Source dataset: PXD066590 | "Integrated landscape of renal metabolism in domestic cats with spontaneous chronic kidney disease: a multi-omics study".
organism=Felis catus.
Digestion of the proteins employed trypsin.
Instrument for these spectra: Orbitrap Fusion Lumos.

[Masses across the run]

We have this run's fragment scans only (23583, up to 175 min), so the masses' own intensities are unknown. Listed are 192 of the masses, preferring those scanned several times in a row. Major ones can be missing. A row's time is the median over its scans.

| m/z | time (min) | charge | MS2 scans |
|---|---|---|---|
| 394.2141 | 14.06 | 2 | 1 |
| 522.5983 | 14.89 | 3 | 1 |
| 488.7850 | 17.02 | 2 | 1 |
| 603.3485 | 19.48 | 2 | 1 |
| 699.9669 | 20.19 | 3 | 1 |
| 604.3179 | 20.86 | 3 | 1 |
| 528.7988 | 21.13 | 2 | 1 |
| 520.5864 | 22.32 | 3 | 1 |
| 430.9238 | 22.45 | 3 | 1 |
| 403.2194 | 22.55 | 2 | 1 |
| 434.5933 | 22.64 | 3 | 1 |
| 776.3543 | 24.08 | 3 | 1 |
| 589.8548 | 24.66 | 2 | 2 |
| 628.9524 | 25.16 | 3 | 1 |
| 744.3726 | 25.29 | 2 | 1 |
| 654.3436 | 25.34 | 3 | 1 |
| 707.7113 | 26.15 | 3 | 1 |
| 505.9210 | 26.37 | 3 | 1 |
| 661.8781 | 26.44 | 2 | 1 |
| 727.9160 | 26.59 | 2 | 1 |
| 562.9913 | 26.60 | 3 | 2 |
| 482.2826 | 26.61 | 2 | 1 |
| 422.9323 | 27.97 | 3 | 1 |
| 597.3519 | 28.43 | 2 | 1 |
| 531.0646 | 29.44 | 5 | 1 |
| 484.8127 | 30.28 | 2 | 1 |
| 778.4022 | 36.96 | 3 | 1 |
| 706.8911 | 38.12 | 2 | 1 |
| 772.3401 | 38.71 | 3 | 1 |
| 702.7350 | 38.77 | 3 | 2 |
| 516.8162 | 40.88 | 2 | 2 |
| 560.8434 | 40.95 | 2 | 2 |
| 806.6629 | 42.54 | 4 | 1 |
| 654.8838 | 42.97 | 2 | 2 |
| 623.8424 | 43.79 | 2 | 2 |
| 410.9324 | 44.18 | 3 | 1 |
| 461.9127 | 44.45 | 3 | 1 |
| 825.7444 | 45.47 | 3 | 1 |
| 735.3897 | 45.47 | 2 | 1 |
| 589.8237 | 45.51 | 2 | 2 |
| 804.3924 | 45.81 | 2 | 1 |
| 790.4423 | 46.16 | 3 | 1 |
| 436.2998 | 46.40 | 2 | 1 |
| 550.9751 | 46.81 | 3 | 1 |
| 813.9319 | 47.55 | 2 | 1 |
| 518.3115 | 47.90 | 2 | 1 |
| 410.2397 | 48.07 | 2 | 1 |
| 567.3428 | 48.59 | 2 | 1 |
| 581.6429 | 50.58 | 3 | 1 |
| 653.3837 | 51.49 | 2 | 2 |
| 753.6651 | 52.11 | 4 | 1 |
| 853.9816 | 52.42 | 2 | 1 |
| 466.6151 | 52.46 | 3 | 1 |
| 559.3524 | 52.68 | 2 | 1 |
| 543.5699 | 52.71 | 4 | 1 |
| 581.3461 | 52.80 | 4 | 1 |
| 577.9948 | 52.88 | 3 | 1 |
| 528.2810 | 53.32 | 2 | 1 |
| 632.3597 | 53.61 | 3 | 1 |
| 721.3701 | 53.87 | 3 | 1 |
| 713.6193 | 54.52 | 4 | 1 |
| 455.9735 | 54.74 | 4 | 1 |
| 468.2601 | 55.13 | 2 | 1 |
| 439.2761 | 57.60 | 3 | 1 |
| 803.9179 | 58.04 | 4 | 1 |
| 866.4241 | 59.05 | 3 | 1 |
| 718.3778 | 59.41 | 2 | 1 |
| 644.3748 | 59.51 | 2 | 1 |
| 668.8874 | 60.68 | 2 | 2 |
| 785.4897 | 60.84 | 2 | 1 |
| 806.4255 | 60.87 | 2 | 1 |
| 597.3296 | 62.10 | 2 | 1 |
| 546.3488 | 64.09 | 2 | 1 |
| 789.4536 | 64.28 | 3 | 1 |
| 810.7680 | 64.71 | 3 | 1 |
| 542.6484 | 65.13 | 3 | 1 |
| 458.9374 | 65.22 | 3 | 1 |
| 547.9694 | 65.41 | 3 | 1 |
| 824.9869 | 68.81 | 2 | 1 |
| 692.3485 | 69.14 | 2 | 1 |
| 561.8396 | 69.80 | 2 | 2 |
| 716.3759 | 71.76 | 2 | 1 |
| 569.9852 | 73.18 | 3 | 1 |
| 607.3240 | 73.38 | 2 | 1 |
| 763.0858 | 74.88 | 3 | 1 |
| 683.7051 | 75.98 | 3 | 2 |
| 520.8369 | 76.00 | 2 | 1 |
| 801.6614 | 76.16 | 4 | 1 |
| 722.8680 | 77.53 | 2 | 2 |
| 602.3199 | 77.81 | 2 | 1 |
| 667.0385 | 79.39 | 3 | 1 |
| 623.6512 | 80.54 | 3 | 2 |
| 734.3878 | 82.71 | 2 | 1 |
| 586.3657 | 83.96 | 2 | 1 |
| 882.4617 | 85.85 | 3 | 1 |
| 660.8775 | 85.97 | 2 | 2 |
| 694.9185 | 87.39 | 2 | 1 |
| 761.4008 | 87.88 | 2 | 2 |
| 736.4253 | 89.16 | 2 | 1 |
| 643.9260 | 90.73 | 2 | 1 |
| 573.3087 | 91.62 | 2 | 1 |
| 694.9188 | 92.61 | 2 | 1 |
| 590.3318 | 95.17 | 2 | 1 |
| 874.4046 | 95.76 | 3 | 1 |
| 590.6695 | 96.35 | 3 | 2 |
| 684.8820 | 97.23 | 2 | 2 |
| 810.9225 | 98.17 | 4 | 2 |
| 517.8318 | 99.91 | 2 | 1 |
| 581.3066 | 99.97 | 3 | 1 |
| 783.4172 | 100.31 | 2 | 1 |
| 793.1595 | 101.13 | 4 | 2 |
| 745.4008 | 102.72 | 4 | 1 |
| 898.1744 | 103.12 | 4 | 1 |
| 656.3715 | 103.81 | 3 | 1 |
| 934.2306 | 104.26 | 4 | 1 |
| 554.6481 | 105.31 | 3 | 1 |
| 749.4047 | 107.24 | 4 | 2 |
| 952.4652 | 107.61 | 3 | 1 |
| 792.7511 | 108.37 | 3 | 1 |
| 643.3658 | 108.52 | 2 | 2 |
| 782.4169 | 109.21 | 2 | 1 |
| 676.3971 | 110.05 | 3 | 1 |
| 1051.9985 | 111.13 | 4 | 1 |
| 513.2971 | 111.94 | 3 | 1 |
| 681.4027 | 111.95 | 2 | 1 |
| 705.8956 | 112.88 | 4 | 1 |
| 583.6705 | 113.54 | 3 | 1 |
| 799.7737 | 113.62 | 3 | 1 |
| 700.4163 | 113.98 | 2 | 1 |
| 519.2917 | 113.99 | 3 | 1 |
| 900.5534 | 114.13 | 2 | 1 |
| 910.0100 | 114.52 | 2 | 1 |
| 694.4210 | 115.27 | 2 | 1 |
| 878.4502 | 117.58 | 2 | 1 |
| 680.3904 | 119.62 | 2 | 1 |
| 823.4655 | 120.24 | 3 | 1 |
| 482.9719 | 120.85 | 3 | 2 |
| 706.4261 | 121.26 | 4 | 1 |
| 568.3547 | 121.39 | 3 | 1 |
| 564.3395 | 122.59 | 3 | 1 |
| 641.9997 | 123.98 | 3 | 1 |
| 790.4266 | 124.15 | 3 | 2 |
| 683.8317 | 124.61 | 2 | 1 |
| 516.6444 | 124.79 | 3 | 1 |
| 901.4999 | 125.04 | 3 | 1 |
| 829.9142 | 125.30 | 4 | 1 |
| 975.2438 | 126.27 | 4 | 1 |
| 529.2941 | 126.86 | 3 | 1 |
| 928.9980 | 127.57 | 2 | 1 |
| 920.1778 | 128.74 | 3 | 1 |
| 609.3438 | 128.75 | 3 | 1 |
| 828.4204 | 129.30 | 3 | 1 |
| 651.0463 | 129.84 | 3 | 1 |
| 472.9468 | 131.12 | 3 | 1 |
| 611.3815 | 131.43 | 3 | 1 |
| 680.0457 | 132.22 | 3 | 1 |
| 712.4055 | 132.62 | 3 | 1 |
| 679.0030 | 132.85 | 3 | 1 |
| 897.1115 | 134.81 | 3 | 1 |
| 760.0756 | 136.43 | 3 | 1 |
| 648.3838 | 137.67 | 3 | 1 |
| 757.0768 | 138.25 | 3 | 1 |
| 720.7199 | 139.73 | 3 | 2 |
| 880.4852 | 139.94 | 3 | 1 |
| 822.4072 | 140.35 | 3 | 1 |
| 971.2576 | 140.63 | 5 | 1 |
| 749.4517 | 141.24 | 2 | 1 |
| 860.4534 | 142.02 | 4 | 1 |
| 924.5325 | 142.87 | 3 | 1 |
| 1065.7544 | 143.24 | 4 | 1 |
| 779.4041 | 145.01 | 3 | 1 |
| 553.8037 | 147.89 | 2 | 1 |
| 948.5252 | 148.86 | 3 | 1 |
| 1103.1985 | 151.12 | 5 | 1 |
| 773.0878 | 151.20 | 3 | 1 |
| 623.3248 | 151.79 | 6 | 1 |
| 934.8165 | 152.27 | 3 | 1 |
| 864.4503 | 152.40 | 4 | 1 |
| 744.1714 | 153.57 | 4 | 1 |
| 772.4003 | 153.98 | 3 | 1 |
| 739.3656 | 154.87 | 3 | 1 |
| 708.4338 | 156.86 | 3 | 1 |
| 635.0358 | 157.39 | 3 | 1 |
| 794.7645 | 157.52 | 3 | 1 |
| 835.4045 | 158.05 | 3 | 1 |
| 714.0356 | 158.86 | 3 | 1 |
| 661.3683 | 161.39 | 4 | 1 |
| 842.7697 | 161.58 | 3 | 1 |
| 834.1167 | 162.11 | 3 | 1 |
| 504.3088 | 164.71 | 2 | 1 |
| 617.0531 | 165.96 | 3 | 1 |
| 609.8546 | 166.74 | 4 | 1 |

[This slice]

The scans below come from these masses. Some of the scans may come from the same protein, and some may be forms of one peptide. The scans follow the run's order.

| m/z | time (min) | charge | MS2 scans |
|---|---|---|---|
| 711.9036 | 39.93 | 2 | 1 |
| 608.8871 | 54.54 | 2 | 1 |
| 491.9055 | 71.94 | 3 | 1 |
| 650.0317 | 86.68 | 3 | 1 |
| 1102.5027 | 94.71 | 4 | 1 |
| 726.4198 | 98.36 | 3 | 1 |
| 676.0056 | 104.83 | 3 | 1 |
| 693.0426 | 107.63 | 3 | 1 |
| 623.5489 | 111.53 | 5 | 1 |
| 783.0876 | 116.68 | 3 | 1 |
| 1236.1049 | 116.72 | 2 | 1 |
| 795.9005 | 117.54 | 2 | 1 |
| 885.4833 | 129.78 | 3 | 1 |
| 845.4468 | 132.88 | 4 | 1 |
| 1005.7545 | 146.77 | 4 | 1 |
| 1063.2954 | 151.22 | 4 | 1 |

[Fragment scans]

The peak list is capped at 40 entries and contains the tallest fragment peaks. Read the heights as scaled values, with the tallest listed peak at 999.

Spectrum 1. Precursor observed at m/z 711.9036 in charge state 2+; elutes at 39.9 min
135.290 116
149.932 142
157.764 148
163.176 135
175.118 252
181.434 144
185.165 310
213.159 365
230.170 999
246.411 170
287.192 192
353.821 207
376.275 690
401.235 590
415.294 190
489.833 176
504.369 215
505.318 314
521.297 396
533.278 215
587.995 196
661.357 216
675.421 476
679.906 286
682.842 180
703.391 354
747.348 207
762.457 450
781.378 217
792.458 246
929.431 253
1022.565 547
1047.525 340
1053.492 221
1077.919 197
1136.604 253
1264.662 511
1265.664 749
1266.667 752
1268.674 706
Ion assignments:
- 230.170: cleaved tag
- 287.192: b1
- 376.275: y1
- 401.235: b2
- 505.318: y2
- 661.357: b4
- 675.421: y4
- 703.391: precursor-NH3(2+)
- 762.457: y5
- 1022.565: y7
- 1047.525: b8
- 1136.604: y8
Peptide: (tmt)-GNPYSGLEK(tmt) (99%)
Protein: Anoctamin (ANO6, A0ABI8AKQ5)

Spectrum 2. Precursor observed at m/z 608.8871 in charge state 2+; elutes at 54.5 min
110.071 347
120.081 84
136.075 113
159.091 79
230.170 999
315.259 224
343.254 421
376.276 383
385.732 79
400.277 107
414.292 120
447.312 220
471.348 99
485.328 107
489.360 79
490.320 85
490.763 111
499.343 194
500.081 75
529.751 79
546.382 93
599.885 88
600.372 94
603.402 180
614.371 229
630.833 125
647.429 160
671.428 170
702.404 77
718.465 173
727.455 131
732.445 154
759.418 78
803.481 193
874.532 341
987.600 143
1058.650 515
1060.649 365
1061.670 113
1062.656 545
Ion assignments:
- 230.170: cleaved tag
- 315.259: a1
- 343.254: b1
- 376.276: y1
- 414.292: b2
- 485.328: b3
- 490.320: y2
- 599.885: precursor-H2O(2+)
- 600.372: precursor-NH3(2+)
- 603.402: y3
- 614.371: b4
- 727.455: b5
- 732.445: y4
- 803.481: y5
Peptide: (tmt)-LAAELNK(tmt) (99%)
Protein: Propionyl-CoA carboxylase alpha chain, mitochondrial (PCCA, A0ABI7WMA6)
Likely also present: (tmt)-LGVATVAK(tmt) (2+, m/z 608.91): b2 400.277, y2 447.312, b3 499.343, y3 546.382, y4 647.429, b5 671.428, y5 718.465

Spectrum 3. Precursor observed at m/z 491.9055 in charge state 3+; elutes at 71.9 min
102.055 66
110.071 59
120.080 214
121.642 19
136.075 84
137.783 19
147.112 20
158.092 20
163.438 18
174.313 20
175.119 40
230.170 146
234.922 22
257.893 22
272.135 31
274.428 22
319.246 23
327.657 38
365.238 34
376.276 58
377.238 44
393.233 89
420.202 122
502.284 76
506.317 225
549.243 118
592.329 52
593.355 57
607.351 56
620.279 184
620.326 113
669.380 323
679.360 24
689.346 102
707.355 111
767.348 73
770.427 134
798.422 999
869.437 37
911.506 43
Ion assignments:
- 102.055: imm. E
- 120.080: imm. F
- 158.092: y1-NH3
- 175.119: y1
- 230.170: cleaved tag
- 272.135: y2-NH3
- 377.238: b1
- 420.202: y3
- 549.243: y4
- 592.329: a3
- 620.279: y5
- 620.326: b3
- 679.360: a4
- 689.346: b4-H2O
- 707.355: b4
- 767.348: y6
Peptide: (tmt)-FNESFAEMNR (99%)
Protein: Cytochrome c oxidase subunit 4 (COX4I1, A0ABI7WGZ5)

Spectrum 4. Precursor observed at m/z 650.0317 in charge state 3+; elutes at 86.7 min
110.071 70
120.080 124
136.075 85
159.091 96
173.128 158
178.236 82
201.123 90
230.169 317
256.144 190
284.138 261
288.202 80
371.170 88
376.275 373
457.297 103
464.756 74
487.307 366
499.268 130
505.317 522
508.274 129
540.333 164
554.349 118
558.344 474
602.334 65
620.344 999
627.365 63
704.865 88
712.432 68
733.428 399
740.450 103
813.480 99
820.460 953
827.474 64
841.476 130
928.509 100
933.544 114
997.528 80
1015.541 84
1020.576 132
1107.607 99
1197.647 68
Ion assignments:
- 159.091: imm. W
- 173.128: int. SL-CO
- 201.123: int. SL
- 230.169: cleaved tag
- 256.144: int. PW-CO
- 284.138: int. PW
- 371.170: int. PWS
- 376.275: y1
- 464.756: b6(2+)
- 487.307: b2
- 499.268: b7-H2O(2+)
- 505.317: y2
- 508.274: b7(2+)
- 540.333: b3-H2O
- 558.344: b3
- 602.334: y3-H2O
- 620.344: y3
- 712.432: int. K(tmt)APW
- 733.428: y4
- 813.480: a5
- 820.460: y5
- 841.476: b5
- 928.509: b6
- 933.544: y6
- 997.528: b7-H2O
- 1015.541: b7
- 1020.576: y7
- 1107.607: y8
- 1197.647: b9-H2O
Peptide: EK(tmt)APWSSLSIDEK(tmt) (99%)
Protein: Cytochrome c oxidase subunit 4 (COX4I1, A0ABI7WGZ5)

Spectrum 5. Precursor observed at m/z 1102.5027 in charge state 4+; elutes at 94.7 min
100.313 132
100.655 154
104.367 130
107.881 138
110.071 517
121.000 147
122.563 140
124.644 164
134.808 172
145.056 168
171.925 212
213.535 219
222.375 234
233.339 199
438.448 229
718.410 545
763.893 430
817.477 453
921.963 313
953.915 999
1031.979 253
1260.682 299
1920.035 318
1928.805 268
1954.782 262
Ion assignments:
- 110.071: imm. H
- 718.410: b4
- 763.893: b11(2+)
- 817.477: b5
- 921.963: b15(2+)
- 953.915: y16(2+)
- 1260.682: b9
Peptide: (tmt)-FQVNVINESHESSAAVDNNTDPPHYEETSFGDETQNR (60%)
Protein: Solute carrier family 12 member 1 (SLC12A1, A0ABI7XXG8), if the peptide is right

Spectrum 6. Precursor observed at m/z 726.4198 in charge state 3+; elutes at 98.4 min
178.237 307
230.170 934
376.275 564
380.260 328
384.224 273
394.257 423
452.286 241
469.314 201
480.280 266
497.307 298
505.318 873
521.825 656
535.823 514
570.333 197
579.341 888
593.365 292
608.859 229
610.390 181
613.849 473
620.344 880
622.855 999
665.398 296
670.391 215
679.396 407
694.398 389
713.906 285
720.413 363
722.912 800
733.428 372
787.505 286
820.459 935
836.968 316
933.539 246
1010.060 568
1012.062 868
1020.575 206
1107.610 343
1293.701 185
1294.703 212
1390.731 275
Compared with scan 4, the neutral mass is about 229.16 Da heavier. The peaks in common include that scan's y1, y2, y3, y4, y5, y6, y7 and y8. Shifted by that mass, divided by the ion's charge: scan 4's b3 to 787.505, b6(2+) to 579.341, b7(2+) to 622.855.
Ion assignments:
- 230.170: cleaved tag
- 376.275: y1
- 394.257: b3(2+)
- 505.318: y2
- 535.823: b5(2+)
- 570.333: b6-H2O(2+)
- 579.341: b6(2+)
- 613.849: b7-H2O(2+)
- 620.344: y3
- 622.855: b7(2+)
- 670.391: b8-H2O(2+)
- 679.396: b8(2+)
- 713.906: b9-H2O(2+)
- 720.413: precursor-H2O(3+)
- 722.912: b9(2+)
- 733.428: y4
- 787.505: b3
- 820.459: y5
- 836.968: b11(2+)
- 933.539: y6
- 1020.575: y7
- 1107.610: y8
- 1390.731: y10
Peptide: (tmt)-EK(tmt)APWSSLSIDEK(tmt) (98%)
Protein: Cytochrome c oxidase subunit 4 (COX4I1, A0ABI7WGZ5)

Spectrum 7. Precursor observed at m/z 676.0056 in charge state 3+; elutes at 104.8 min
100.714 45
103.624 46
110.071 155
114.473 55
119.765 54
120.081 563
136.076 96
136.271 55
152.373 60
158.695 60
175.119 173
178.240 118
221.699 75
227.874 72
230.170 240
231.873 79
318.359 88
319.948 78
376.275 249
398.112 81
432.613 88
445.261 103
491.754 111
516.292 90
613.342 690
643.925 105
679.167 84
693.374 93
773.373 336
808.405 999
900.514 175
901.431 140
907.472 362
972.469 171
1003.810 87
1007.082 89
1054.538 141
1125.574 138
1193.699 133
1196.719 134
Ion assignments:
- 120.081: imm. F
- 175.119: y1
- 230.170: cleaved tag
- 445.261: b3
- 516.292: y5
- 613.342: y6
- 693.374: b5
- 773.373: y7
- 808.405: b6
- 901.431: y8
- 907.472: b7
- 972.469: y9
- 1054.538: b8
- 1125.574: b9
Peptide: (tmt)-GGTFTDVFAQC(cam)PGGQVR (99%)
Protein: 5-oxoprolinase, ATP-hydrolysing (OPLAH, A0ABI7VT47)

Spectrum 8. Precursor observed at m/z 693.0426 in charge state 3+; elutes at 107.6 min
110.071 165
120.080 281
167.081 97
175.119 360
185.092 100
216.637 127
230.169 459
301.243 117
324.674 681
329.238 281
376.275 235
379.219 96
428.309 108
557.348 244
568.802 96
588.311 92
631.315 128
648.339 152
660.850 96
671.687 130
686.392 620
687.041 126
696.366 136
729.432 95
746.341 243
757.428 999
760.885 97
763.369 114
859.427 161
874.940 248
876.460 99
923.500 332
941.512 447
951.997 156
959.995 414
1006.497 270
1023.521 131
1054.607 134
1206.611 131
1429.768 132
Ion assignments:
- 120.080: imm. F
- 167.081: int. PS-H2O
- 175.119: y1
- 185.092: int. PS
- 216.637: y3(2+)
- 230.169: cleaved tag
- 301.243: a1
- 324.674: y5(2+)
- 329.238: b1
- 428.309: b2
- 557.348: b3
- 568.802: y9(2+)
- 631.315: y5-NH3
- 648.339: y5
- 660.850: y11(2+)
- 686.392: b4
- 687.041: precursor-H2O(3+)
- 696.366: y12(2+)
- 729.432: a5
- 746.341: y6-NH3
- 757.428: b5
- 760.885: y13(2+)
- 763.369: y6
- 859.427: y7-NH3
- 874.940: y15(2+)
- 876.460: y7
- 923.500: b7-H2O
- 941.512: b7
- 951.997: b15(2+)
- 1006.497: y8-NH3
- 1023.521: y8
- 1054.607: b8
- 1206.611: y10-NH3
- 1429.768: b11
Peptide: (tmt)-VVEEAPSIFLDSETRR (99%)
Protein: Propionyl-CoA carboxylase alpha chain, mitochondrial (PCCA, A0ABI7WMA6)

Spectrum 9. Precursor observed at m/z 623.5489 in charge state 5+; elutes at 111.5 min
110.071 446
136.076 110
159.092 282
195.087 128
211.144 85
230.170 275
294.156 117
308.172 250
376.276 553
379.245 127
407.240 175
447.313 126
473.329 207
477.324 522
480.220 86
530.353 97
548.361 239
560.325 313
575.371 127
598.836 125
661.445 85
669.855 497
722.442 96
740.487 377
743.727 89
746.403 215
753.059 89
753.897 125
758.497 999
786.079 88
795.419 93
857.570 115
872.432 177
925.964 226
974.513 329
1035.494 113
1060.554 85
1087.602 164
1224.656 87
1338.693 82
Ion assignments:
- 110.071: imm. H
- 159.092: imm. W
- 195.087: int. GH
- 211.144: int. PL
- 230.170: cleaved tag
- 294.156: int. GHV
- 308.172: int. IGH
- 376.276: y1
- 407.240: int. VIGH
- 477.324: y2
- 480.220: int. DIHN
- 530.353: y3-H2O
- 548.361: y3
- 560.325: b3
- 661.445: y4
- 669.855: b9(2+)
- 740.487: y5-H2O
- 746.403: b4
- 753.059: b18(3+)
- 753.897: b11(2+)
- 758.497: y5
- 786.079: b19(3+)
- 795.419: b12-H2O(2+)
- 857.570: y6
- 925.964: b14(2+)
- 974.513: b6
- 1060.554: b17(2+)
- 1087.602: b7
- 1224.656: b8
- 1338.693: b9
Peptide: SDK(tmt)WIDIHNPATNEVIGHVPLATK(tmt) (99%)
Protein: methylmalonate-semialdehyde dehydrogenase (CoA acylating) (ALDH6A1, A0ABI8AAA9)

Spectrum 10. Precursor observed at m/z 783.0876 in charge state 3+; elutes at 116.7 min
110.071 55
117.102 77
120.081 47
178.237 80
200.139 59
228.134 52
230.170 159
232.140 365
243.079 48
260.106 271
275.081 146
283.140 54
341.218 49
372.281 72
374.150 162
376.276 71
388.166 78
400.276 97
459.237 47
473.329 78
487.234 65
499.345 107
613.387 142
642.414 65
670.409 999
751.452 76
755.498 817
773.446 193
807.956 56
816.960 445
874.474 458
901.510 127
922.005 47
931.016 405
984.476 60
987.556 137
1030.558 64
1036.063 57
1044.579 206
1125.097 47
Ion assignments:
- 200.139: int. NL-CO
- 228.134: int. NL
- 230.170: cleaved tag
- 232.140: y2
- 260.106: b2
- 275.081: int. C(cam)N
- 341.218: int. NLI
- 374.150: b3
- 388.166: int. C(cam)NL
- 459.237: a4
- 487.234: b4
- 773.446: y7
- 807.956: y14-H2O(2+)
- 816.960: y14(2+)
- 874.474: y15(2+)
- 901.510: y9
- 922.005: y16-H2O(2+)
- 931.016: y16(2+)
- 987.556: y17(2+)
- 1030.558: y10
- 1036.063: y18-NH3(2+)
- 1044.579: y18(2+)
Peptide: VC(cam)NLIDSGTK(tmt)EGASILLDGR (90%)
Protein: methylmalonate-semialdehyde dehydrogenase (CoA acylating) (ALDH6A1, A0ABI8AAA9)

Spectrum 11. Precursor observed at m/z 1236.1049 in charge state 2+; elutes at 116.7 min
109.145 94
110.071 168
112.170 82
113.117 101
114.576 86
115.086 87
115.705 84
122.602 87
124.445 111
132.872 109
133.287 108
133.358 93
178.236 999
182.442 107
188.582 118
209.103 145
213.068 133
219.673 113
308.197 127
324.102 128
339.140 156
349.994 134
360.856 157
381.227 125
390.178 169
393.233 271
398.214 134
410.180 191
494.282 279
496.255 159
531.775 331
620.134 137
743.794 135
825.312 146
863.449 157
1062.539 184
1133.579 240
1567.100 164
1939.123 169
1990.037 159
Ion assignments:
- 110.071: imm. H
- 339.140: int. SNH
- 390.178: y3
- 393.233: b1
- 410.180: int. SNHA
- 494.282: b2
- 863.449: b6
- 1062.539: b9
- 1133.579: b10
Peptide: (tmt)-YTPSGQAGAAASESLFISNHAY (90%)
Protein: Fructose-bisphosphate aldolase (ALDOA, A0ABI7ZTN8)

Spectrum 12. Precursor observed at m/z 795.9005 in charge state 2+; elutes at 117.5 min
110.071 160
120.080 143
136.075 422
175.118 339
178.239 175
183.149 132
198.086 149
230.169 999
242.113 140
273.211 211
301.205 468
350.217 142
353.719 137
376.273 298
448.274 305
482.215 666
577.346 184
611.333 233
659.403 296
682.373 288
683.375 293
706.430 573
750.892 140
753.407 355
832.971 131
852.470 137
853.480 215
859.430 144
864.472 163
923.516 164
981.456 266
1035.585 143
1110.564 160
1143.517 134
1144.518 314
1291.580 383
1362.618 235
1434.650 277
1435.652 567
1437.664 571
Ion assignments:
- 120.080: imm. F
- 136.075: imm. Y
- 175.118: y1
- 230.169: cleaved tag
- 273.211: a1
- 301.205: b1
- 448.274: b2
- 482.215: y3
- 611.333: b3
- 682.373: b4
- 753.407: b5
- 852.470: b6
- 923.516: b7
- 1143.517: y10
Peptide: (tmt)-AFYAAVAADC(cam)FR (99%)
Protein: Solute carrier family 12 member 1 (SLC12A1, A0ABI7XXG8)

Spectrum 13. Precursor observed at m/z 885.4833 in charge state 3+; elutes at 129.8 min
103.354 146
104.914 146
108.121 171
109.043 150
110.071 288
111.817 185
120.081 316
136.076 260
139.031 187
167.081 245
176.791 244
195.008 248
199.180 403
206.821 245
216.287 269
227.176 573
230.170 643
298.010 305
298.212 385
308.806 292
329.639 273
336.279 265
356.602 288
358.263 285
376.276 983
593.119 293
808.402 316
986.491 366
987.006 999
Ion assignments: no assignments
Peptide: not identified

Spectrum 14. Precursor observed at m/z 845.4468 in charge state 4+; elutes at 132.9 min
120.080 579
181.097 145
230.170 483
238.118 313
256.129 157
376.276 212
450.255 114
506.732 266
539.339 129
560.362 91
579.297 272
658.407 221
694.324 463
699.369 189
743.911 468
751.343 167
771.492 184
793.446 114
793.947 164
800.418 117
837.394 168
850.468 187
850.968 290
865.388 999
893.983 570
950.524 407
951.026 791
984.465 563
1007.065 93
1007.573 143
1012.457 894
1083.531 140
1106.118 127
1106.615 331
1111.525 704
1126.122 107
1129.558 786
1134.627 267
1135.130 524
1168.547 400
Ion assignments:
- 120.080: imm. F
- 230.170: cleaved tag
- 238.118: int. GPT-H2O
- 256.129: int. GPT
- 376.276: y1
- 450.255: b2
- 539.339: y2
- 579.297: b3
- 658.407: int. SNVK(tmt)
- 694.324: b4
- 699.369: y3
- 743.911: y8(2+)
- 751.343: b5
- 793.446: y9(2+)
- 793.947: y9(2+) isotope
- 800.418: y4
- 837.394: a6
- 850.468: y10(2+)
- 850.968: y10(2+) isotope
- 865.388: b6
- 893.983: y11(2+)
- 950.524: y12(2+)
- 951.026: y12(2+) isotope
- 984.465: a7
- 1007.065: y13(2+)
- 1007.573: y13(2+) isotope
- 1012.457: b7
- 1083.531: a8
- 1106.118: y15(2+)
- 1111.525: b8
- 1126.122: y16-NH3(2+)
- 1129.558: y7
- 1134.627: y16(2+)
- 1135.130: y16(2+) isotope
- 1168.547: b9
Peptide: (tmt)-GYEN(deam)GNFVGPTIISNVK(tmt)PTMTC(cam)YK(tmt) (99%)
Protein: methylmalonate-semialdehyde dehydrogenase (CoA acylating) (ALDH6A1, A0ABI8AAA9)

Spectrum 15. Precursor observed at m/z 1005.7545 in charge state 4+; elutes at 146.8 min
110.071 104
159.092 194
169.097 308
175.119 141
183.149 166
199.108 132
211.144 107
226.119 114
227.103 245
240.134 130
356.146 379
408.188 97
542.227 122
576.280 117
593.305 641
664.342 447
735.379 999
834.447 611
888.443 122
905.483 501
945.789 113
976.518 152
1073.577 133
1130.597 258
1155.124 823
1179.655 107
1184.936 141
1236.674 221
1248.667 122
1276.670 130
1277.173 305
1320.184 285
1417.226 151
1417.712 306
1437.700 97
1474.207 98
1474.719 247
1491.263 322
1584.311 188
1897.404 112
Ion assignments:
- 110.071: imm. H
- 159.092: imm. W
- 169.097: int. PA
- 175.119: y1
- 183.149: a2
- 199.108: int. PE-CO
- 211.144: b2
- 226.119: int. GPA
- 227.103: int. PE
- 240.134: int. PAA
- 356.146: int. PEE
- 408.188: y3-NH3
- 542.227: int. PEEW
- 576.280: y5-NH3
- 593.305: y5
- 664.342: y6
- 735.379: y7
- 834.447: y8
- 905.483: y9
- 976.518: y10
- 1073.577: y11
- 1130.597: y12
- 1155.124: y23(2+)
- 1276.670: y25(2+)
- 1277.173: y25(2+) isotope
- 1320.184: y26(2+)
- 1417.226: y28(2+)
- 1474.207: b26(2+)
- 1474.719: b26(2+) isotope
Peptide: LPEEWAQWFGHSGWPGYVRPLPAVEGPAAVAAPAYSR (90%)
Protein: Heat shock protein beta-1 (HSPB1, M3WWP2)

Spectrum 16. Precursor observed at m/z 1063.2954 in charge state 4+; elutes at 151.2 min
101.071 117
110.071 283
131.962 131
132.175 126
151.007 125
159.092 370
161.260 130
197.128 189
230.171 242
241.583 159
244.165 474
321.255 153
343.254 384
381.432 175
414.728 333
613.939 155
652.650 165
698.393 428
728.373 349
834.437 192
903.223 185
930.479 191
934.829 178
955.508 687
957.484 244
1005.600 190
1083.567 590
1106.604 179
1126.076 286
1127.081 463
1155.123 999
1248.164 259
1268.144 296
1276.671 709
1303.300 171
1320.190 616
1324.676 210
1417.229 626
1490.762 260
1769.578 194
Ion assignments:
- 101.071: imm. Q
- 110.071: imm. H
- 159.092: imm. W
- 230.171: cleaved tag
- 343.254: b1
- 698.393: b4
- 955.508: b6
- 1083.567: b7
- 1106.604: y22(2+)
- 1155.123: y23(2+)
- 1248.164: y24(2+)
- 1276.671: y25(2+)
- 1320.190: y26(2+)
- 1417.229: y28(2+)
- 1490.762: y29(2+)
Peptide: (tmt)-LPEEWAQWFGHSGWPGYVRPLPAVEGPAAVAAPAYSR as its M+1 isotope (90%)
Protein: Heat shock protein beta-1 (HSPB1, M3WWP2)

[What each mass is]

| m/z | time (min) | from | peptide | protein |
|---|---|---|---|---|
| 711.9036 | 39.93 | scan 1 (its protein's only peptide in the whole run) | (tmt)-GNPYSGLEK(tmt) | ANO6 (rests on one peptide) |
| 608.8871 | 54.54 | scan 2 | (tmt)-LAAELNK(tmt) | PCCA |
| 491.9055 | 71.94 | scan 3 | (tmt)-FNESFAEMNR | COX4I1 |
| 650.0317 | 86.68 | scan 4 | EK(tmt)APWSSLSIDEK(tmt) | COX4I1 |
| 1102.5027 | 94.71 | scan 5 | (tmt)-FQVNVINESHESSAAVDNNTDPPHYEETSFGDETQNR (uncertain) | SLC12A1, if the peptide is right |
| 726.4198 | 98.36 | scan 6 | (tmt)-EK(tmt)APWSSLSIDEK(tmt) | COX4I1 |
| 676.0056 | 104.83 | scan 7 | (tmt)-GGTFTDVFAQC(cam)PGGQVR | OPLAH |
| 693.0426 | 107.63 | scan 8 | (tmt)-VVEEAPSIFLDSETRR | PCCA |
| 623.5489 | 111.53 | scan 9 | SDK(tmt)WIDIHNPATNEVIGHVPLATK(tmt) | ALDH6A1 |
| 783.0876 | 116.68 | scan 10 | VC(cam)NLIDSGTK(tmt)EGASILLDGR | ALDH6A1 |
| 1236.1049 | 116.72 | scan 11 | (tmt)-YTPSGQAGAAASESLFISNHAY | ALDOA |
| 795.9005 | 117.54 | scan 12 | (tmt)-AFYAAVAADC(cam)FR | SLC12A1 |
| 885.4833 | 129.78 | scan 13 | unknown | - |
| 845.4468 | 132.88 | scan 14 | (tmt)-GYEN(deam)GNFVGPTIISNVK(tmt)PTMTC(cam)YK(tmt) | ALDH6A1 |
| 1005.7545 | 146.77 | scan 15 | LPEEWAQWFGHSGWPGYVRPLPAVEGPAAVAAPAYSR | HSPB1 |
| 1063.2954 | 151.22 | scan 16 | (tmt)-LPEEWAQWFGHSGWPGYVRPLPAVEGPAAVAAPAYSR as its M+1 isotope | HSPB1 |

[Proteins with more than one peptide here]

- Scans 2 and 8: 2 peptides of Propionyl-CoA carboxylase alpha chain, mitochondrial (PCCA, A0ABI7WMA6). These scans cover residues 303-318 and 648-654 of its 734 residues.
- Scans 3, 4 and 6: 2 peptides of Cytochrome c oxidase subunit 4 (COX4I1, A0ABI7WGZ5). These scans cover residues 75-87 and 95-104 of its 178 residues.
- Scans 9, 10 and 14: 3 peptides of methylmalonate-semialdehyde dehydrogenase (CoA acylating) (ALDH6A1, A0ABI8AAA9). These scans cover residues 88-111, 402-421 and 427-450 of its 570 residues.